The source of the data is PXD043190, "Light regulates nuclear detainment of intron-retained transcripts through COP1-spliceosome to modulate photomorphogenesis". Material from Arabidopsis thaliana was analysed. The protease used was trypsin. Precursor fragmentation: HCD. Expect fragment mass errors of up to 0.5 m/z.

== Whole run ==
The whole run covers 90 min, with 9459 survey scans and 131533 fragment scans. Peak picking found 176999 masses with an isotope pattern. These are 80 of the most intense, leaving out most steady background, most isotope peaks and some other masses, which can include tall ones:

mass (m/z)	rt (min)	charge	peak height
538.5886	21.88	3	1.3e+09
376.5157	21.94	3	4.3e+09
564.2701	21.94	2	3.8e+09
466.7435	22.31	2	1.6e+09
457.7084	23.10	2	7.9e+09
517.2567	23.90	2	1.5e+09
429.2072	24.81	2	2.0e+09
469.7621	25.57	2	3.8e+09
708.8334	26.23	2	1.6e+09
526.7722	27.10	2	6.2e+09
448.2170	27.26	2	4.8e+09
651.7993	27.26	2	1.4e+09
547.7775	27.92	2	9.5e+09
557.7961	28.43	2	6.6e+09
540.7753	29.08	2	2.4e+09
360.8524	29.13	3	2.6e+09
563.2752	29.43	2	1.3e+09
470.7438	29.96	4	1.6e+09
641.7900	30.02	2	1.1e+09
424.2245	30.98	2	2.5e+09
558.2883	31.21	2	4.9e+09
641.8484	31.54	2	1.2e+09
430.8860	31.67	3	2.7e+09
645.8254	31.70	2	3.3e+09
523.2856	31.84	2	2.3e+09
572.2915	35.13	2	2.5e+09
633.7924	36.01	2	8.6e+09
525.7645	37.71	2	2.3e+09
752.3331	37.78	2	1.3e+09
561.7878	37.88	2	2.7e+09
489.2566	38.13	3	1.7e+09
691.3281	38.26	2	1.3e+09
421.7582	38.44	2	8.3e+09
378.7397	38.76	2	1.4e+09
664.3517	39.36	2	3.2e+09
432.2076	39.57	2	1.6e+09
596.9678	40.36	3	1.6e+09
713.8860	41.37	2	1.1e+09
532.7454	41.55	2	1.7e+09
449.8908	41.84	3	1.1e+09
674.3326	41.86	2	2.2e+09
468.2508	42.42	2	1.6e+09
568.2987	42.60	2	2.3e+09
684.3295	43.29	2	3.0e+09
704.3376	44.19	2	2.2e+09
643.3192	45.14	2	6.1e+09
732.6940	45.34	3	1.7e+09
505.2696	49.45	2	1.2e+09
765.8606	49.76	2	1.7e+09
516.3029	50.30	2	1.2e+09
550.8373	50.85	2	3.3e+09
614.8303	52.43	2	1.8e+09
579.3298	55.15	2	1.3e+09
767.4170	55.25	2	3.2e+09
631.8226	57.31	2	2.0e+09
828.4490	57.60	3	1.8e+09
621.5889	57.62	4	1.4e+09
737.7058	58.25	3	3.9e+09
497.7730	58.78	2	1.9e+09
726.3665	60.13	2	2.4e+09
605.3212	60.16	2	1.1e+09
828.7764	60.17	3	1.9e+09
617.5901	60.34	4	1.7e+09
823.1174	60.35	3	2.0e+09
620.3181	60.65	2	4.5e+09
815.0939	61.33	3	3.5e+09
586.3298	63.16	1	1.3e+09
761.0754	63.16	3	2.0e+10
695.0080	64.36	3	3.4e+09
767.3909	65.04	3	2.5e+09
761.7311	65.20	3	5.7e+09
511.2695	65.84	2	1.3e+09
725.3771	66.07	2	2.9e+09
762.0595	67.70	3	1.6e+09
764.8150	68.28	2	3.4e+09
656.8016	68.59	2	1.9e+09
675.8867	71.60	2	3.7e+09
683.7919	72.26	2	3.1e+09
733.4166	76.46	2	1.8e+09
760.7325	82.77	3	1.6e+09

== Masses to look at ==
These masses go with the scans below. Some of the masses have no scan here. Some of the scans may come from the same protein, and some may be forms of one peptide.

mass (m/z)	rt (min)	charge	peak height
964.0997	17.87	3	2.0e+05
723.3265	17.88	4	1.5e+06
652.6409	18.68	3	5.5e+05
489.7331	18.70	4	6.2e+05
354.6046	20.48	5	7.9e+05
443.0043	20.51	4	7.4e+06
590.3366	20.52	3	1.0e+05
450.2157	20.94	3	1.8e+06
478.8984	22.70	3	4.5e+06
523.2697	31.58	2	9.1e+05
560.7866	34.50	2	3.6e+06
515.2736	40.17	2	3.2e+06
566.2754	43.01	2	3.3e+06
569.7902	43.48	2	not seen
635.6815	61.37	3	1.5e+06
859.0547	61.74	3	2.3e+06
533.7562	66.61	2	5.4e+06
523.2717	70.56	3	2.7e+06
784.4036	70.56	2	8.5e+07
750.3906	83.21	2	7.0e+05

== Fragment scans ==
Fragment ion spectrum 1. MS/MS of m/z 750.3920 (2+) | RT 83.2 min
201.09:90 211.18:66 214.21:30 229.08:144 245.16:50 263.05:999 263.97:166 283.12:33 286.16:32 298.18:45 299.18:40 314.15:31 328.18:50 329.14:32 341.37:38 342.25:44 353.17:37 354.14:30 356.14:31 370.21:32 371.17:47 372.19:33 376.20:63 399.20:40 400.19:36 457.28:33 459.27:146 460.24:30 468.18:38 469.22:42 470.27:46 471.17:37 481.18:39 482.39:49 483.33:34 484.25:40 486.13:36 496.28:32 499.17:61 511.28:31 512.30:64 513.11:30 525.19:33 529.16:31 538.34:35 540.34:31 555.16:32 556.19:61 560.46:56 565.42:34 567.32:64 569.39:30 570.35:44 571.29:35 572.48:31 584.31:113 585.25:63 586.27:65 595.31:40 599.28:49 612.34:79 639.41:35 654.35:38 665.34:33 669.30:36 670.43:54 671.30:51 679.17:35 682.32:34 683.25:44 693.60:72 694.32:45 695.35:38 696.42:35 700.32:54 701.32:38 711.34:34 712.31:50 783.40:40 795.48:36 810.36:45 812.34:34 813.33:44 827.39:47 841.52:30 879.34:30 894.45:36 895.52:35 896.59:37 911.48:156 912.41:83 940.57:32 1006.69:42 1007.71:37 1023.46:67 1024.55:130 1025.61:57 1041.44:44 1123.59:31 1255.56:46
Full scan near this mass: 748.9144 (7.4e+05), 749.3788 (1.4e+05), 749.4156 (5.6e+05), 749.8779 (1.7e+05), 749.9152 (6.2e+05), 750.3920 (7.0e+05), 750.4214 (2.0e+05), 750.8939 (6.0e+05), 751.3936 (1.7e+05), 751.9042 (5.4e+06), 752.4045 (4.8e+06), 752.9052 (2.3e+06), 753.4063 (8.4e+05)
Candidate: DLIGNAQDITPVML
Reliability: confident
From: Phosphoserine aminotransferase 1, chloroplastic (PSAT1, Q96255)
Peak identities: 201.09 (a2), 211.18 (b2-H2O), 229.08 (b2), 245.16 (y2-H2O), 263.05 (y2), 314.15 (a3), 342.25 (b3), 399.20 (b4), 459.27 (y4), 460.24 (y4 M+1), 496.28 (b5-NH3), 560.46 (y5), 567.32 (b6-NH3), 584.31 (b6), 694.32 (b7-H2O), 712.31 (b7), 810.36 (b8-NH3), 827.39 (b8), 940.57 (b9), 1024.55 (b10-NH3), 1025.61 (b10-NH3 M+1), 1041.44 (b10)

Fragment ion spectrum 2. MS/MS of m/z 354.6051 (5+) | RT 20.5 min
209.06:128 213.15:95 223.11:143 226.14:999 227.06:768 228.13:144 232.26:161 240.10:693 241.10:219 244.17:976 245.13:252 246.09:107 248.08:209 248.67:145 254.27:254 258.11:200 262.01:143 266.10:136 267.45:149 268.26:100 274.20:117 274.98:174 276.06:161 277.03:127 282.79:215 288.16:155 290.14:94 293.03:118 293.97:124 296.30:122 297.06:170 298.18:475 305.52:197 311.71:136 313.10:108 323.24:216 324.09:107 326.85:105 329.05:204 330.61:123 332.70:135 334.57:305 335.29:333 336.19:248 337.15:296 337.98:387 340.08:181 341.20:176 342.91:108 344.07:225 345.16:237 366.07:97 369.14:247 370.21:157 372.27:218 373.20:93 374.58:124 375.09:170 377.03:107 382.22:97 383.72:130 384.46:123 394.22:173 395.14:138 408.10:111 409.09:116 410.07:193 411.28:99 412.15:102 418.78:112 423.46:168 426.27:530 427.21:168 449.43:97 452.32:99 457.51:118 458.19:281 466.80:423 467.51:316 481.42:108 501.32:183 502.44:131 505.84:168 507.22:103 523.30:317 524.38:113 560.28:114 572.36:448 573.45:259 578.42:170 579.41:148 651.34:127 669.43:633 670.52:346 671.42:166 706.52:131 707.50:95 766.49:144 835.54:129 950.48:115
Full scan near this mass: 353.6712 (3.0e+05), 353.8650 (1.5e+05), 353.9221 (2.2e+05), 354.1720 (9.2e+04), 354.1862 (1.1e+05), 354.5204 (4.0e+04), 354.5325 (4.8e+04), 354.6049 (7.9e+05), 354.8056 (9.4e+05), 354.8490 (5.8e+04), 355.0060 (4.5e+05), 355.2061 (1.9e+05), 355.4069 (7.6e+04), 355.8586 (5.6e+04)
Candidate: APEKPAPKPSPPAEKPK
Reliability: confident
From: Dihydrolipoyllysine-residue succinyltransferase component of 2-oxoglutarate dehydrogenase complex 1, mitochondrial (At5g55070, Q9FLQ4)
Peak identities: 226.14 (y2-H2O), 244.17 (y2), 298.18 (b3), 335.29 (y6++ or b10+++), 372.27 (y3), 426.27 (b4), 427.21 (b4 M+1), 466.80 (b14+++ or y9-H2O++), 501.32 (y4), 523.30 (b5), 524.38 (b5 M+1), 572.36 (y5), 669.43 (y6), 670.52 (y6 M+1), 766.49 (y7), 950.48 (y9)

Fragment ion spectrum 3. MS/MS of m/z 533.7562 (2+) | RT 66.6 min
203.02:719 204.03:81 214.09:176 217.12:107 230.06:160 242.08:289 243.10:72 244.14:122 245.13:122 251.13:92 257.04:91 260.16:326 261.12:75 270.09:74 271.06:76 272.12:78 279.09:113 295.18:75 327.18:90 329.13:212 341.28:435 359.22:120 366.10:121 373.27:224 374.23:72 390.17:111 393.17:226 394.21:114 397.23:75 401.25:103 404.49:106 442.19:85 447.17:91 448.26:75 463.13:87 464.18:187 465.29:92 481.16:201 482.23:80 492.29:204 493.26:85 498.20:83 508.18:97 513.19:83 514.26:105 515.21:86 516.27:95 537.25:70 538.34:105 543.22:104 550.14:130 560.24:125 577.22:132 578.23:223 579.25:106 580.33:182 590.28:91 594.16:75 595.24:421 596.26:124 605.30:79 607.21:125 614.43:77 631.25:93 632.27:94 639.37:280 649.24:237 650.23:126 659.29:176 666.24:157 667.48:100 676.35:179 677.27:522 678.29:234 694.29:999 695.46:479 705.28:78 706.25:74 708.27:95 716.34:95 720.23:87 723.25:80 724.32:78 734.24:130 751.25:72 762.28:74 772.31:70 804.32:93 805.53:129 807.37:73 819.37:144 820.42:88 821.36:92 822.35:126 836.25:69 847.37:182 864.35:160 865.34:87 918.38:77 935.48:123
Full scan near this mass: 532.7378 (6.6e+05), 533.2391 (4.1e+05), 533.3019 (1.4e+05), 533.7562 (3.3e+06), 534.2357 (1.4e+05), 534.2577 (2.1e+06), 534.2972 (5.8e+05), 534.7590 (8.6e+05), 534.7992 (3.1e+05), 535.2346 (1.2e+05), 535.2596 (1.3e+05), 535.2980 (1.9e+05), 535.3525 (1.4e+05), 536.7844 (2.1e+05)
Candidate: SDYDNVIGAL
Reliability: confident
From: Large ribosomal subunit protein bL35c (RPL35, Q8VZ55)
Peak identities: 203.02 (b2), 260.16 (y3), 366.10 (b3), 373.27 (y4), 374.23 (y4 M+1), 463.13 (b4-H2O), 481.16 (b4), 482.23 (b4 M+1), 577.22 (b5-H2O), 595.24 (b5), 596.26 (b5 M+1), 677.27 (b6-NH3), 678.29 (b6-NH3 M+1), 694.29 (b6), 695.46 (b6 M+1), 807.37 (b7), 864.35 (b8 or y8), 918.38 (b9-NH3), 935.48 (b9)

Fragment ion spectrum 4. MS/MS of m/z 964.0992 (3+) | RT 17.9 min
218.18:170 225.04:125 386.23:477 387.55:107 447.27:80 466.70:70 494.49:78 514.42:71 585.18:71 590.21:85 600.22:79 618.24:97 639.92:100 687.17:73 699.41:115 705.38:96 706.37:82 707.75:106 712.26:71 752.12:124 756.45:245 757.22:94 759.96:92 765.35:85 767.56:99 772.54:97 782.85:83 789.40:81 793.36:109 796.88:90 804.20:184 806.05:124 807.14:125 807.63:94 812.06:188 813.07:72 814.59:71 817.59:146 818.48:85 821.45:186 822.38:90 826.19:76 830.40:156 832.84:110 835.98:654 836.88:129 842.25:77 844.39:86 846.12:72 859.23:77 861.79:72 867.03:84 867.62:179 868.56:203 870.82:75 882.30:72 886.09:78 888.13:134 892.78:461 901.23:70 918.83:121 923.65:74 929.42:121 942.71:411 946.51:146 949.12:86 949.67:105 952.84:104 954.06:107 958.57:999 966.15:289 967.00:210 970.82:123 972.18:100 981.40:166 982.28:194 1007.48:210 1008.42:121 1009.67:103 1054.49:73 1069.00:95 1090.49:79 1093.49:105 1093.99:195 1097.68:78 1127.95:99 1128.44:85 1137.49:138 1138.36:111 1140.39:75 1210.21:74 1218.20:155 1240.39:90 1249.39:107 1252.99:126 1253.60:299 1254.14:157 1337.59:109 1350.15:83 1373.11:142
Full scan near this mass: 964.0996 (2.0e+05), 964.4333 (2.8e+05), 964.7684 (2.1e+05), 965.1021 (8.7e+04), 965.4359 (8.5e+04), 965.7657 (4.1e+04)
Candidate: YETSHSHSSTGGTGSHGNVGGHGGGAGAPAAK
Reliability: confident
From: Nodulin-related protein 1 (NRP1, Q9ZQ80)
Peak identities: 218.18 (y2), 386.23 (y4), 447.27 (y11++), 514.42 (y6), 585.18 (y7), 600.22 (b5-H2O), 618.24 (b5), 687.17 (b6-H2O), 699.41 (y9), 705.38 (b6), 707.75 (y17++), 756.45 (y10), 807.63 (b16++), 830.40 (y20++), 835.98 (b17++ or b28+++), 842.25 (b7), 859.23 (y21++), 867.03 (y30+++), 892.78 (b18++), 929.42 (b8), 942.71 (b19++), 970.82 (b20++), 981.40 (y24++), 1007.48 (y13), 1008.42 (y13 M+1), 1093.99 (y26++), 1137.49 (y27++), 1249.39 (y29++), 1252.99 (b28++)

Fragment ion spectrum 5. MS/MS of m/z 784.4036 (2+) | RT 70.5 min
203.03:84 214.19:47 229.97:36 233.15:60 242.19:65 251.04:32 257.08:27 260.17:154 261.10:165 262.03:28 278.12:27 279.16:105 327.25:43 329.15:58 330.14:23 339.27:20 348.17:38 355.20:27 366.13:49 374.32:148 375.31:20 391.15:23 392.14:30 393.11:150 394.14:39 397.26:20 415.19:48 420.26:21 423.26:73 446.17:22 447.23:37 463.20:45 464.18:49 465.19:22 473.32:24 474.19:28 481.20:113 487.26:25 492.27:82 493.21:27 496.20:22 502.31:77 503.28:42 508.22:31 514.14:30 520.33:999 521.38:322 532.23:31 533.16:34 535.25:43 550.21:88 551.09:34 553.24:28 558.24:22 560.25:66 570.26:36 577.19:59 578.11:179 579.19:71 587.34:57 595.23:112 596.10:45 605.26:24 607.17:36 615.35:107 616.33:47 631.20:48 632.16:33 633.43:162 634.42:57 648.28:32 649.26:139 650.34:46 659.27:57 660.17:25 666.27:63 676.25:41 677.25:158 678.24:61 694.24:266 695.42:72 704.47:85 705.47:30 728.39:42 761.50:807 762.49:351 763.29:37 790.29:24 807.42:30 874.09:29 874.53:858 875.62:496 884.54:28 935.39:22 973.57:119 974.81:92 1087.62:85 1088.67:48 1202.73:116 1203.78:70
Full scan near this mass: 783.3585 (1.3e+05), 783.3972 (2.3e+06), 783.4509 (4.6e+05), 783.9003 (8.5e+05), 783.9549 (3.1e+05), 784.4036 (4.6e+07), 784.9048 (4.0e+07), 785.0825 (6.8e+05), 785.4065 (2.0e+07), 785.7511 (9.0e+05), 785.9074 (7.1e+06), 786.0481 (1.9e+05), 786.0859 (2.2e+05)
Against scan 3, the neutral mass is about 501.29 Da heavier. Recurring here: scan 3's b2, b3, b4, b5, b6, b7 and b9. Shifted by that mass: scan 3's y3 to 761.50 (y7 here), y4 to 874.53 (y8 here).
Candidate: SDYDNVIGALPYLK
Reliability: confident
From: Large ribosomal subunit protein bL35c (RPL35, Q8VZ55)
Peak identities: 203.03 (b2), 242.19 (y2-H2O), 260.17 (y2), 348.17 (b3-H2O), 366.13 (b3), 423.26 (y3), 463.20 (b4-H2O), 481.20 (b4), 502.31 (y4-H2O), 520.33 (y4), 521.38 (y4 M+1), 577.19 (b5-H2O), 578.11 (b5-NH3), 579.19 (b5-NH3 M+1), 595.23 (b5), 596.10 (b5 M+1), 615.35 (y5-H2O), 633.43 (y5), 634.42 (y5 M+1), 666.27 (a6), 676.25 (b6-H2O), 677.25 (b6-NH3), 678.24 (b6-NH3 M+1), 694.24 (b6), 695.42 (b6 M+1), 704.47 (y6), 705.47 (y6 M+1), 761.50 (y7), 762.49 (y7 M+1), 790.29 (b7-NH3), 807.42 (b7), 874.53 (y8), 875.62 (y8 M+1), 935.39 (b9), 973.57 (y9), 1087.62 (y10), 1088.67 (y10 M+1), 1202.73 (y11), 1203.78 (y11 M+1)

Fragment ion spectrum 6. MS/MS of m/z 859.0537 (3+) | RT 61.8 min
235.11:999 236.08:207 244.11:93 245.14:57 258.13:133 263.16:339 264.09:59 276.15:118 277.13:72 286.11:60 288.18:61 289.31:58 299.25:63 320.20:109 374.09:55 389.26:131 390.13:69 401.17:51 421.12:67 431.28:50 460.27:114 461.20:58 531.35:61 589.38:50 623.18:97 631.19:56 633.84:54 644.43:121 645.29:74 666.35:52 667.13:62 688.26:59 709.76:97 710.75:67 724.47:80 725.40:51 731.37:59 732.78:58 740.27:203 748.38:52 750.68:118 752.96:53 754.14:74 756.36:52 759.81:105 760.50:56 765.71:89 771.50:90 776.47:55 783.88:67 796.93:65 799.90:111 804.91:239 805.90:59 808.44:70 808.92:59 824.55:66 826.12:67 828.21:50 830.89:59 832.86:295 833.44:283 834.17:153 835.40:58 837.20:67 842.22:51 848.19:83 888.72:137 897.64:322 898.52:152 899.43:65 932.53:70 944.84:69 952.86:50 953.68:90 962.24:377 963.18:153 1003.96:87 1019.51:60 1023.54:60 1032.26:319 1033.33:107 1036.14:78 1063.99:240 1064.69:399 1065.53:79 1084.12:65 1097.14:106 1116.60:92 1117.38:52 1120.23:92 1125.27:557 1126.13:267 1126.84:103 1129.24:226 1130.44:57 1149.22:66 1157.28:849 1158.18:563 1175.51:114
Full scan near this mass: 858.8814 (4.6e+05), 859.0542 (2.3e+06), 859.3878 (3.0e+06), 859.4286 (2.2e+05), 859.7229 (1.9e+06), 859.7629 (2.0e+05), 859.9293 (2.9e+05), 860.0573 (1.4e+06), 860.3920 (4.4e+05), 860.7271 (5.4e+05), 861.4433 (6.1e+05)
Candidate: YVGEGM[Oxidation]EEGEFSEAREDLAALEK
Reliability: confident
From: Tubulin alpha-2 chain (TUBA2, B9DGT7) (or a close relative)
Peak identities: 235.11 (a2), 258.13 (y2-H2O), 263.16 (b2), 276.15 (y2), 320.20 (b3), 389.26 (y3), 460.27 (y4), 531.35 (y5), 623.18 (y11++ or b11++), 644.43 (y6), 709.76 (y19+++), 740.27 (y13++), 832.86 (y15++), 897.64 (y16++), 962.24 (y17++), 1063.99 (y19++), 1157.28 (y21++)

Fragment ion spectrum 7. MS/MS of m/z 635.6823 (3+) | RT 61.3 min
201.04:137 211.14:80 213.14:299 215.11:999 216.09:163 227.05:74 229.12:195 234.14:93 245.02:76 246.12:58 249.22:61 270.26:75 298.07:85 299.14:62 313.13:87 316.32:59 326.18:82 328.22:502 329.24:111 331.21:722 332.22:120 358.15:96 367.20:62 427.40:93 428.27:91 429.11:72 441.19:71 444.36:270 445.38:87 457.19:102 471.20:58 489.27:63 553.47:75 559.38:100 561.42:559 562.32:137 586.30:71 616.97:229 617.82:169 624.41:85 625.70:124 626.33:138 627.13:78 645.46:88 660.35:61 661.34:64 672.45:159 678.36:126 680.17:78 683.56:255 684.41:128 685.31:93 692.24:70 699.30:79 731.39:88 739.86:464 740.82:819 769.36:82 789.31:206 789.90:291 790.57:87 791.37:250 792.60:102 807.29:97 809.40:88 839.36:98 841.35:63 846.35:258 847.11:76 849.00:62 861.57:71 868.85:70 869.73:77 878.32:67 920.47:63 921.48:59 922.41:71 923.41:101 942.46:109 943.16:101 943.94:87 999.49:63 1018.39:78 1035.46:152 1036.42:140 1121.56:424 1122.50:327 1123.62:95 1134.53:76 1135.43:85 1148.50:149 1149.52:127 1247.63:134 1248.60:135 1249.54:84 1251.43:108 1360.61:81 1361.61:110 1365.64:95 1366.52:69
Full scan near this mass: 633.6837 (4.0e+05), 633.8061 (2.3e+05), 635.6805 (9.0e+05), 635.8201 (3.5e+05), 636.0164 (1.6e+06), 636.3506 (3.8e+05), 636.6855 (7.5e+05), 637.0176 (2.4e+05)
Candidate: TLLVLDEPTNHLDIPSK
Reliability: confident
From: ABC transporter F family member 5 (ABCF5, Q9LV93) (or a close relative)
Peak identities: 215.11 (b2), 234.14 (y2), 328.22 (b3), 331.21 (y3), 441.19 (b8++), 444.36 (y4), 445.38 (y4 M+1), 559.38 (y5), 561.42 (y10++), 625.70 (y11++), 672.45 (y6), 683.56 (y12++), 739.86 (y13++), 789.90 (y14++), 809.40 (y7), 923.41 (y8), 1121.56 (y10), 1122.50 (y10 M+1), 1365.64 (y12), 1366.52 (y12 M+1)

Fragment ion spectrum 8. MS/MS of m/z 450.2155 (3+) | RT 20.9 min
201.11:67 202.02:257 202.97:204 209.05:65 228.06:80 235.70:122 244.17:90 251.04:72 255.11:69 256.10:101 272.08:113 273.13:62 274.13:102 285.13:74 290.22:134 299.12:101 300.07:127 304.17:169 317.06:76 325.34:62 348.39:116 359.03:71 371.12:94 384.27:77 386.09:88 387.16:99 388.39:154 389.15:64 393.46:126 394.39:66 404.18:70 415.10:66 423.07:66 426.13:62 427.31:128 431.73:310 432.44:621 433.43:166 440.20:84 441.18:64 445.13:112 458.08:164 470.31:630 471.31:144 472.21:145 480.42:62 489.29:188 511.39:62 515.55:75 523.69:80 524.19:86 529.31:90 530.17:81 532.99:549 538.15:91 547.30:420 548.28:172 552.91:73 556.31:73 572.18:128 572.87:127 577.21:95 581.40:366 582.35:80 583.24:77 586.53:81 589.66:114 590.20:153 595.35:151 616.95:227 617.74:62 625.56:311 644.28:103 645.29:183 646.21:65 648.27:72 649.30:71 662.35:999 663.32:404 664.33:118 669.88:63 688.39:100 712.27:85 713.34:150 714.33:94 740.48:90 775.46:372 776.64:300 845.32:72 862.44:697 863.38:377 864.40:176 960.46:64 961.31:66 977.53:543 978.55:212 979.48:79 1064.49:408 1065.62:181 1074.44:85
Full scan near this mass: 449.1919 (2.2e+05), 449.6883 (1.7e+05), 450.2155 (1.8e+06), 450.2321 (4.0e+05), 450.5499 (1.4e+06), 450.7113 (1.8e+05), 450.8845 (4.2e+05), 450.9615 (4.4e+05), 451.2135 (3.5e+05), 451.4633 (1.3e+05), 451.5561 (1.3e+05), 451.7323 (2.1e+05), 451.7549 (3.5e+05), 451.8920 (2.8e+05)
Candidate: VANSDSIDDKER
Reliability: confident
From: Protein Ycf2 (ycf2-A, P56786)
Peak identities: 274.13 (y4++), 285.13 (b3), 304.17 (y2), 388.39 (y6++), 431.73 (y7++), 489.29 (y8++), 529.31 (y4-H2O), 532.99 (y9++), 547.30 (y4), 548.28 (y4 M+1), 556.31 (b6-H2O), 625.56 (y11++), 644.28 (y5-H2O), 645.29 (y5-NH3), 646.21 (y5-NH3 M+1), 662.35 (y5), 663.32 (y5 M+1), 775.46 (y6), 862.44 (y7), 863.38 (y7 M+1), 960.46 (y8-NH3), 977.53 (y8), 978.55 (y8 M+1), 1064.49 (y9), 1065.62 (y9 M+1)

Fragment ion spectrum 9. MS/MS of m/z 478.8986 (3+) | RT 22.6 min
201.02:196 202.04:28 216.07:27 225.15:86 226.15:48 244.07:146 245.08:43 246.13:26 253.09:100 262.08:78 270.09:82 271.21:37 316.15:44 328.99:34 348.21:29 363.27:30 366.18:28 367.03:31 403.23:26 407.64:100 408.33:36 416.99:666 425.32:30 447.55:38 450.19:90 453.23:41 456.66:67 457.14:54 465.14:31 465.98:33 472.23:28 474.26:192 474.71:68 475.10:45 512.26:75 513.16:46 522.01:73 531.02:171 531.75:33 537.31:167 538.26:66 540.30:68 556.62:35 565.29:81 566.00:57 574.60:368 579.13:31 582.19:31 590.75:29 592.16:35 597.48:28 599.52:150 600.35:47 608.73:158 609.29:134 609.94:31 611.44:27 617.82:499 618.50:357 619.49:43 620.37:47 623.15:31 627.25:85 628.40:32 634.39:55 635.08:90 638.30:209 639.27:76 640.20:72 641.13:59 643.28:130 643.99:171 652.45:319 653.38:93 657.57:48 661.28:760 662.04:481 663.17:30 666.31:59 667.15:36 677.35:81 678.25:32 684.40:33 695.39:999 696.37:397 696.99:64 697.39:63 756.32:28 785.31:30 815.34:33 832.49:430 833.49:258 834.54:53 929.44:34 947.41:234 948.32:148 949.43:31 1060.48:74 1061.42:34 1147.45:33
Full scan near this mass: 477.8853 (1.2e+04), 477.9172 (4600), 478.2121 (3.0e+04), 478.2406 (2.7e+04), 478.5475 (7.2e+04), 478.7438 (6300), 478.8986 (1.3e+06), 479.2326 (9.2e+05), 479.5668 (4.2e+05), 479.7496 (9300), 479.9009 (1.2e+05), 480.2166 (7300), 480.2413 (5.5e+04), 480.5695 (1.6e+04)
Candidate: LSSSLDHGTSSTSR
Reliability: confident
From: BTB/POZ domain-containing protein At4g08455 (At4g08455, Q6DBN1)
Peak identities: 201.02 (b2), 244.07 (y2-H2O), 262.08 (y2), 270.09 (b3-H2O), 363.27 (y3), 416.99 (y8++), 450.19 (y4 or b9++), 474.26 (y9++), 531.02 (y10++), 537.31 (y5), 538.26 (y5 M+1), 565.29 (y11-H2O++), 574.60 (y11++), 617.82 (y12++), 638.30 (y6), 639.27 (y6 M+1), 652.45 (y13-H2O++), 661.28 (y13++), 677.35 (y7-H2O), 678.25 (y7-H2O M+1), 695.39 (y7), 696.37 (y7 M+1), 832.49 (y8), 833.49 (y8 M+1), 947.41 (y9), 948.32 (y9 M+1), 1060.48 (y10), 1061.42 (y10 M+1), 1147.45 (y11)

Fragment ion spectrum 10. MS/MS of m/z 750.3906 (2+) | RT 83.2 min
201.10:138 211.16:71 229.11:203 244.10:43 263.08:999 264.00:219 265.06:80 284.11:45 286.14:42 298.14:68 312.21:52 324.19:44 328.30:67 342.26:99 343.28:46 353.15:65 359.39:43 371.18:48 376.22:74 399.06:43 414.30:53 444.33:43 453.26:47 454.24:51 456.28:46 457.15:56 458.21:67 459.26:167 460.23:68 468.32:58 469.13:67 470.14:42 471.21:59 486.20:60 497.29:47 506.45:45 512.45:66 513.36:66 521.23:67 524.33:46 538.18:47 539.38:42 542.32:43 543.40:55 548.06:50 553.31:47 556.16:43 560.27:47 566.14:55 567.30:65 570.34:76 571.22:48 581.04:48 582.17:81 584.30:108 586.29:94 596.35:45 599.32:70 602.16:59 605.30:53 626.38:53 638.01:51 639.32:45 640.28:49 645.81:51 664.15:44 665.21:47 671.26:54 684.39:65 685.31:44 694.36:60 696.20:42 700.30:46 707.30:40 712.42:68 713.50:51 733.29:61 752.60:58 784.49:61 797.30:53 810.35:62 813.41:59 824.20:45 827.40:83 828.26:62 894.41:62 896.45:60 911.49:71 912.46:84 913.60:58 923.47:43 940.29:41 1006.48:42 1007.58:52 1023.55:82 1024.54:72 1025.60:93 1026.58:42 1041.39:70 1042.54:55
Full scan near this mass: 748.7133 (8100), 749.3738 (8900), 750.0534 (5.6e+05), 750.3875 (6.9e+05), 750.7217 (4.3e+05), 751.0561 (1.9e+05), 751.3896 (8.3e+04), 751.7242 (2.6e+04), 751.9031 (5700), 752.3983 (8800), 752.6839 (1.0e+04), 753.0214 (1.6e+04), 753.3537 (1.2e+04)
The same precursor as scan 1 and at about the same time. Recurring here: that scan's b2, b3, b6, b7, b8, y2, y4 and y5.
Candidate: DLIGNAQDITPVML
Reliability: confident
From: Phosphoserine aminotransferase 1, chloroplastic (PSAT1, Q96255)
Peak identities: 201.10 (a2), 211.16 (b2-H2O), 229.11 (b2), 263.08 (y2), 324.19 (b3-H2O), 342.26 (b3), 371.18 (a4), 459.26 (y4), 460.23 (y4 M+1), 513.36 (b5), 542.32 (y5-H2O), 560.27 (y5), 567.30 (b6-NH3), 584.30 (b6), 694.36 (b7-H2O), 712.42 (b7), 810.35 (b8-NH3), 827.40 (b8), 912.46 (a9), 923.47 (b9-NH3), 1023.55 (b10-H2O)

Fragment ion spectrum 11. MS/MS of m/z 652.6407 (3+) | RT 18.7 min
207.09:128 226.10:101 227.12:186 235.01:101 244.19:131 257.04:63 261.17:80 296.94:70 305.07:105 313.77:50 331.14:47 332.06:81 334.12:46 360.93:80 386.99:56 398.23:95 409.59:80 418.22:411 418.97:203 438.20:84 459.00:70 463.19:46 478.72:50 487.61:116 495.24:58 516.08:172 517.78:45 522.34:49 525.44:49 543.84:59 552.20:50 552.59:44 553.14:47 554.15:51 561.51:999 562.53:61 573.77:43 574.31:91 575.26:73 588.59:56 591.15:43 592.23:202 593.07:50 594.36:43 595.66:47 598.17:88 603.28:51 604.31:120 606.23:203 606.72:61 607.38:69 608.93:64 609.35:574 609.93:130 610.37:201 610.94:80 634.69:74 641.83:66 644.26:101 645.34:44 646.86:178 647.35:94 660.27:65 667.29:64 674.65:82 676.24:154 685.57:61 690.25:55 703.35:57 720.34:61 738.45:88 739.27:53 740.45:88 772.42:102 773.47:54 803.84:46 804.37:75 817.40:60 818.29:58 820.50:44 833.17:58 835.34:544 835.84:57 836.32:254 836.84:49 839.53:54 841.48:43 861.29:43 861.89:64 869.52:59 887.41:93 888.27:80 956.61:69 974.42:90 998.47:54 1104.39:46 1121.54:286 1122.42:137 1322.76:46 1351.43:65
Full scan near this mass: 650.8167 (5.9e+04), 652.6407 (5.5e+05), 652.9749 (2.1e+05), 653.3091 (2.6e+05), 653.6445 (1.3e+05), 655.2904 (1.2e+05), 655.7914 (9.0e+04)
Candidate: FSDKKPESSDPEPNHNK
Reliability: confident
From: Nodulin-related protein 1 (NRP1, Q9ZQ80)
Peak identities: 207.09 (a2), 235.01 (b2), 261.17 (y2), 305.07 (y5++), 332.06 (b3-H2O), 398.23 (y3), 418.22 (y7++), 561.51 (b10++), 592.23 (y5-NH3), 593.07 (y5-NH3 M+1), 606.23 (b5), 609.35 (y5), 609.93 (b11++), 646.86 (precursor-H2O+++), 674.65 (b12++), 676.24 (y12++), 703.35 (b6), 720.34 (y6-H2O), 803.84 (y14++), 817.40 (y7-H2O), 835.34 (y7), 1104.39 (b10-NH3), 1121.54 (b10), 1122.42 (b10 M+1)

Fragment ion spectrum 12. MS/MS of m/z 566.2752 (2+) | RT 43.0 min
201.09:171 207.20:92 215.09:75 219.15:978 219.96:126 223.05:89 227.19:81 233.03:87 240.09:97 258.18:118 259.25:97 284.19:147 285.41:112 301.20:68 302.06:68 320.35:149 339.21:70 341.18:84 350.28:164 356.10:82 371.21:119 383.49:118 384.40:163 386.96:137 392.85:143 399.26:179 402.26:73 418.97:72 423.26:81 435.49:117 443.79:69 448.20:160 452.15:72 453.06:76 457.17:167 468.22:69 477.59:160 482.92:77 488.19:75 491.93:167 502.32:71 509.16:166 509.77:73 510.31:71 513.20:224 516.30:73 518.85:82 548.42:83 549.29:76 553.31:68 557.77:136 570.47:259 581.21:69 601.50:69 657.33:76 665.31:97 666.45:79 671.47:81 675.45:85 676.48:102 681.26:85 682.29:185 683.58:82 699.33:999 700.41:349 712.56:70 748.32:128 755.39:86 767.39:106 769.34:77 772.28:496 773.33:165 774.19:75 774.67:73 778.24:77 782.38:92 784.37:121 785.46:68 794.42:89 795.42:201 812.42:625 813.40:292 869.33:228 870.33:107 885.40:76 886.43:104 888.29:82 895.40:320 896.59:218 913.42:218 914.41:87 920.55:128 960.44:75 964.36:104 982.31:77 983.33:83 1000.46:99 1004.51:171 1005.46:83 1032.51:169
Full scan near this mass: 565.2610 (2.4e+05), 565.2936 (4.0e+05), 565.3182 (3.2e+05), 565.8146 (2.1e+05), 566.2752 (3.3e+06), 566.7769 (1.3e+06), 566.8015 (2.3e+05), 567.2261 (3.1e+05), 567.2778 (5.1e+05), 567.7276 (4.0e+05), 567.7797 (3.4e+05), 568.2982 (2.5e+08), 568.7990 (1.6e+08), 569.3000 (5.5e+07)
Candidate: FGGHNGEITSI
Reliability: confident
From: Pre-mRNA-processing factor 19 homolog 1 (PRP19A, Q94BR4)
Peak identities: 219.15 (y2), 320.35 (y3), 371.21 (a4), 399.26 (b4), 513.20 (b5), 553.31 (b6-NH3), 601.50 (y6-H2O), 682.29 (b7-NH3), 699.33 (b7), 700.41 (b7 M+1), 794.42 (b8-H2O), 795.42 (b8-NH3), 812.42 (b8), 813.40 (b8 M+1), 895.40 (b9-H2O), 896.59 (b9-H2O M+1), 913.42 (b9), 914.41 (b9 M+1), 1000.46 (b10)

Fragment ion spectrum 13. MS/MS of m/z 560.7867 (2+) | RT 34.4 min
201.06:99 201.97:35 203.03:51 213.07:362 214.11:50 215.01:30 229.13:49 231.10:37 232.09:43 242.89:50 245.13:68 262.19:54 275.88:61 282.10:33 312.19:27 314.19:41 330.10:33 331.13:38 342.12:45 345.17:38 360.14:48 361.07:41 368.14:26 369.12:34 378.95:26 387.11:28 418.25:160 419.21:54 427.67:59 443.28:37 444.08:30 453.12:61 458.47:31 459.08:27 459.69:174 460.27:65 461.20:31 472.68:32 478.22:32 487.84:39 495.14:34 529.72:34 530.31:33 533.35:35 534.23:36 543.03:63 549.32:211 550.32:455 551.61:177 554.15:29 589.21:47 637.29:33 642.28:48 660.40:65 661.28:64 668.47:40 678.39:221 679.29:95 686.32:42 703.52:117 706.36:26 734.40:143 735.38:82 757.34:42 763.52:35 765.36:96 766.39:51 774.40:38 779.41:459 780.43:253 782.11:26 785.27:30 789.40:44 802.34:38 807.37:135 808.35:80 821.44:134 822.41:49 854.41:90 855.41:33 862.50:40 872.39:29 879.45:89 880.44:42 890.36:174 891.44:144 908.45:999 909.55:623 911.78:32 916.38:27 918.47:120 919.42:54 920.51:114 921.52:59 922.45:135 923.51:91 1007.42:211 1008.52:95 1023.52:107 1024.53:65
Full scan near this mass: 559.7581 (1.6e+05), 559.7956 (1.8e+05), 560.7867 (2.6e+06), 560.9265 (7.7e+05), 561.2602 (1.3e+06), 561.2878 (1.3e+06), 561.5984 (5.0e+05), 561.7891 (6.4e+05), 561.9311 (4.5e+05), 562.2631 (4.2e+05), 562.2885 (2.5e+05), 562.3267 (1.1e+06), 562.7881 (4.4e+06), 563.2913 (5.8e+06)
Candidate: IVETEMGVSR
Reliability: confident
From: ABC transporter F family member 5 (ABCF5, Q9LV93) (or a close relative)
Peak identities: 213.07 (b2), 245.13 (y2-NH3), 262.19 (y2), 314.19 (a3), 418.25 (y4), 419.21 (y4 M+1), 443.28 (b4), 549.32 (y5), 660.40 (y6-H2O), 678.39 (y6), 679.29 (y6 M+1), 779.41 (y7), 780.43 (y7 M+1), 890.36 (y8-H2O), 908.45 (y8), 909.55 (y8 M+1), 918.47 (a9), 1007.42 (y9), 1008.52 (y9 M+1)

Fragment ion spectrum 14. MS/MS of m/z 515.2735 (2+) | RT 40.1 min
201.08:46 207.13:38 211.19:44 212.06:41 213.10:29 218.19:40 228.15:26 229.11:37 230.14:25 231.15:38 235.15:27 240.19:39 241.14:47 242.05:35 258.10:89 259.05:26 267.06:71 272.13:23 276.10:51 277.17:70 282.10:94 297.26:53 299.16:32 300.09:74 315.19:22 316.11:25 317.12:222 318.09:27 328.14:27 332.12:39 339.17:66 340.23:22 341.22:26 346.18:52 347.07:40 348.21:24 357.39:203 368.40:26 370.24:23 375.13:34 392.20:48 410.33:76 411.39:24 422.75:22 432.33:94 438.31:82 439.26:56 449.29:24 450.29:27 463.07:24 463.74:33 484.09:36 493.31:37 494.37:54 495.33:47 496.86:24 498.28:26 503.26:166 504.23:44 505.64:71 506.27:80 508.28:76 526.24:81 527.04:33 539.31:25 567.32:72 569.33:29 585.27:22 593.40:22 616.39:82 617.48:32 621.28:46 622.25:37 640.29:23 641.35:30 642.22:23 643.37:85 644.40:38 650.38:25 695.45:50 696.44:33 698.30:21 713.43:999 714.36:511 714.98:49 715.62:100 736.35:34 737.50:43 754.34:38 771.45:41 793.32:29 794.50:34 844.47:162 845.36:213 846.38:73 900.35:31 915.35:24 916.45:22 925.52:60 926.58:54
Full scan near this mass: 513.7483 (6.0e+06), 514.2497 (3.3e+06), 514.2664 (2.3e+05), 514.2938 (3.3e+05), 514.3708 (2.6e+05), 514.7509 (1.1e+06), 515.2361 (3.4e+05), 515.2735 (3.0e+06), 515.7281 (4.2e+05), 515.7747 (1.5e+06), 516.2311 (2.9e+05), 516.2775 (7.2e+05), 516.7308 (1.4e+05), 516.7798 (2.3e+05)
Candidate: NAMPLAGVEK
Reliability: confident
From: Phosphoserine aminotransferase 1, chloroplastic (PSAT1, Q96255) (or a close relative)
Peak identities: 258.10 (y2-H2O), 276.10 (y2), 299.16 (b3-H2O), 300.09 (b3-NH3), 317.12 (b3), 357.39 (y7++), 432.33 (y4), 503.26 (y5), 504.23 (y5 M+1), 506.27 (precursor-H2O++), 616.39 (y6), 617.48 (y6 M+1), 695.45 (y7-H2O), 713.43 (y7), 714.36 (y7 M+1), 736.35 (b8-H2O), 754.34 (b8), 844.47 (y8)

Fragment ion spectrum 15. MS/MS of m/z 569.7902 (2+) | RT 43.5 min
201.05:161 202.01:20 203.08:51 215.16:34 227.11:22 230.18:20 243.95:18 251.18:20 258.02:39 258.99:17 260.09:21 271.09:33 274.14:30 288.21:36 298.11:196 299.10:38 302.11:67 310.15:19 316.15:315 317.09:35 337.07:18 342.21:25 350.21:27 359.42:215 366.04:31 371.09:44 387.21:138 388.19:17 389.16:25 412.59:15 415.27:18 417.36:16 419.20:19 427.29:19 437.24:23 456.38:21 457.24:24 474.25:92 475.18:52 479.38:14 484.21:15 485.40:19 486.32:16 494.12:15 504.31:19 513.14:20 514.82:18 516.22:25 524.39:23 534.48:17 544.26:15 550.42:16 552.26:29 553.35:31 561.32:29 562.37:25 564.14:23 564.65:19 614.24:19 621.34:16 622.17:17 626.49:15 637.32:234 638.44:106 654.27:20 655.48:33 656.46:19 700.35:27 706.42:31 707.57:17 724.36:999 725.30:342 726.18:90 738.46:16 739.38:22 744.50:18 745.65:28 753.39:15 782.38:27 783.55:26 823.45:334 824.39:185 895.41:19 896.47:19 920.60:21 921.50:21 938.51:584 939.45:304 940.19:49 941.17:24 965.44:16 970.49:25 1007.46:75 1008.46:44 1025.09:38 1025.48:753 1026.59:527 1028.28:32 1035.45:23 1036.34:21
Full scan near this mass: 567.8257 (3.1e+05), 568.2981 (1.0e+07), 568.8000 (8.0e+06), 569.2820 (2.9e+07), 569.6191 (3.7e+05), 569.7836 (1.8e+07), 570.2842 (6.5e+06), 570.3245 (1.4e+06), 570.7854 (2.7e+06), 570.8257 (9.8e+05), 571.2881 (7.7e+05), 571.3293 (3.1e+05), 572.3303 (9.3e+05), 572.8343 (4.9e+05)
Candidate: ISDVSYDALR
Reliability: confident
From: BTB/POZ domain-containing protein At4g08455 (At4g08455, Q6DBN1)
Peak identities: 201.05 (b2), 298.11 (b3-H2O), 316.15 (b3), 342.21 (y3-NH3), 359.42 (y3), 387.21 (a4), 457.24 (y4-NH3), 474.25 (y4), 637.32 (y5), 638.44 (y5 M+1), 706.42 (y6-H2O), 707.57 (y6-H2O M+1), 724.36 (y6), 725.30 (y6 M+1), 823.45 (y7), 824.39 (y7 M+1), 938.51 (y8), 939.45 (y8 M+1), 1007.46 (y9-H2O), 1025.48 (y9), 1026.59 (y9 M+1)

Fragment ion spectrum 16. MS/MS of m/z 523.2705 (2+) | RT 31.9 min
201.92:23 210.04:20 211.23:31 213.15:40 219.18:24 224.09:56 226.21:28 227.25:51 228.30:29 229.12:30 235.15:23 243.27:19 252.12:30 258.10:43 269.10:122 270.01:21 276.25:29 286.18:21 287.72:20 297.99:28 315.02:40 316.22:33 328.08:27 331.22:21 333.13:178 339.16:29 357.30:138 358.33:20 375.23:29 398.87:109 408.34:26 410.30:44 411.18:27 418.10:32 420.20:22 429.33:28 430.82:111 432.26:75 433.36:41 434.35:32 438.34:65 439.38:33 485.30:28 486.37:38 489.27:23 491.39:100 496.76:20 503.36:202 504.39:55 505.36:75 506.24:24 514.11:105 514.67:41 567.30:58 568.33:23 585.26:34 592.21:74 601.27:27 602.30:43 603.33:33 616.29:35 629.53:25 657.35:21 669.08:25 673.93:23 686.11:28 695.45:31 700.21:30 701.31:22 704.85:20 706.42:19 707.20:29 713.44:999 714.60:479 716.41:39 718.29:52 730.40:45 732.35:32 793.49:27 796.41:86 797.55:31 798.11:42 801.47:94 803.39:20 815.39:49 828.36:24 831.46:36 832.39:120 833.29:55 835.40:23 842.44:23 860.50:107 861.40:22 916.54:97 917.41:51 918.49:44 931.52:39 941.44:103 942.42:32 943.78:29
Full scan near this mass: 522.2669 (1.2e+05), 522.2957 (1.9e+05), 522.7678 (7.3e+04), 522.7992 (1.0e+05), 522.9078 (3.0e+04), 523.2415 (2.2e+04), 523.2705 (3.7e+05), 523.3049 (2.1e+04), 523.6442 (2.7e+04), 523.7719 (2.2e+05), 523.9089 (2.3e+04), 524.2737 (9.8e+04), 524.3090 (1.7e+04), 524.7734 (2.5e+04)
Against scan 14, the neutral mass is about 15.99 Da heavier. Shared peaks include scan 14's y2, y4, y5 and y7. Shifted by that mass: scan 14's b3 to 333.13, y8 to 860.50.
Candidate: NAM[Oxidation]PLAGVEK
Reliability: confident
From: Phosphoserine aminotransferase 1, chloroplastic (PSAT1, Q96255) (or a close relative)
Peak identities: 276.25 (y2), 333.13 (b3), 357.30 (y7++ or y3-H2O), 375.23 (y3), 430.82 (y8++), 432.26 (y4), 485.30 (y5-H2O), 503.36 (y5), 504.39 (y5 M+1), 514.11 (precursor-H2O++), 695.45 (y7-H2O), 713.44 (y7), 714.60 (y7 M+1), 842.44 (y8-H2O), 860.50 (y8), 861.40 (y8 M+1), 931.52 (y9)

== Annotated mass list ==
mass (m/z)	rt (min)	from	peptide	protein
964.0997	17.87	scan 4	YETSHSHSSTGGTGSHGNVGGHGGGAGAPAAK	NRP1
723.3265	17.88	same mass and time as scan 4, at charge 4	YETSHSHSSTGGTGSHGNVGGHGGGAGAPAAK	NRP1
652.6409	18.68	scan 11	FSDKKPESSDPEPNHNK	NRP1
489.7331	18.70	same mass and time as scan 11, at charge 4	FSDKKPESSDPEPNHNK	NRP1
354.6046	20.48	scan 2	APEKPAPKPSPPAEKPK	At5g55070
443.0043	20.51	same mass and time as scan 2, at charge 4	APEKPAPKPSPPAEKPK	At5g55070
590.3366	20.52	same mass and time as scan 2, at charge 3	APEKPAPKPSPPAEKPK	At5g55070
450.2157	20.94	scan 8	VANSDSIDDKER	ycf2-A
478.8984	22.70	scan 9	LSSSLDHGTSSTSR	At4g08455
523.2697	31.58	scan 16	NAM[Oxidation]PLAGVEK	PSAT1 (or a close relative)
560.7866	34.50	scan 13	IVETEMGVSR	ABCF5 (or a close relative)
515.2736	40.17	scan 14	NAMPLAGVEK	PSAT1 (or a close relative)
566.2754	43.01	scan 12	FGGHNGEITSI	PRP19A
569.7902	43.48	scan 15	ISDVSYDALR	At4g08455
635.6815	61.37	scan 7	TLLVLDEPTNHLDIPSK	ABCF5 (or a close relative)
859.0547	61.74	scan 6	YVGEGM[Oxidation]EEGEFSEAREDLAALEK	TUBA2 (or a close relative)
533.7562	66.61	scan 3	SDYDNVIGAL	RPL35
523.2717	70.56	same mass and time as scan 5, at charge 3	SDYDNVIGALPYLK	RPL35
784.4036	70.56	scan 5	SDYDNVIGALPYLK	RPL35
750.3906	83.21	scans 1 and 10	DLIGNAQDITPVML	PSAT1

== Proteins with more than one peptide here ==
- Scans 1, 10, 14 and 16: 2 peptides of Phosphoserine aminotransferase 1, chloroplastic (PSAT1, Q96255). These scans cover residues 280-293 and 408-417 of its 430 residues. 1 of the peptides could also come from a close relative.
- Scans 3 and 5: 2 peptides of Large ribosomal subunit protein bL35c (RPL35, Q8VZ55). These scans cover residues 126-139 of its 145 residues.
- Scans 4 and 11: 2 peptides of Nodulin-related protein 1 (NRP1, Q9ZQ80). These scans cover residues 12-28 and 132-163 of its 187 residues.
- Scans 7 and 13: 2 peptides of ABC transporter F family member 5 (ABCF5, Q9LV93). These scans cover residues 326-335 and 563-579 of its 692 residues. Each could also come from a close relative.
- Scans 9 and 15: 2 peptides of BTB/POZ domain-containing protein At4g08455 (At4g08455, Q6DBN1). These scans cover residues 48-61 and 112-121 of its 243 residues.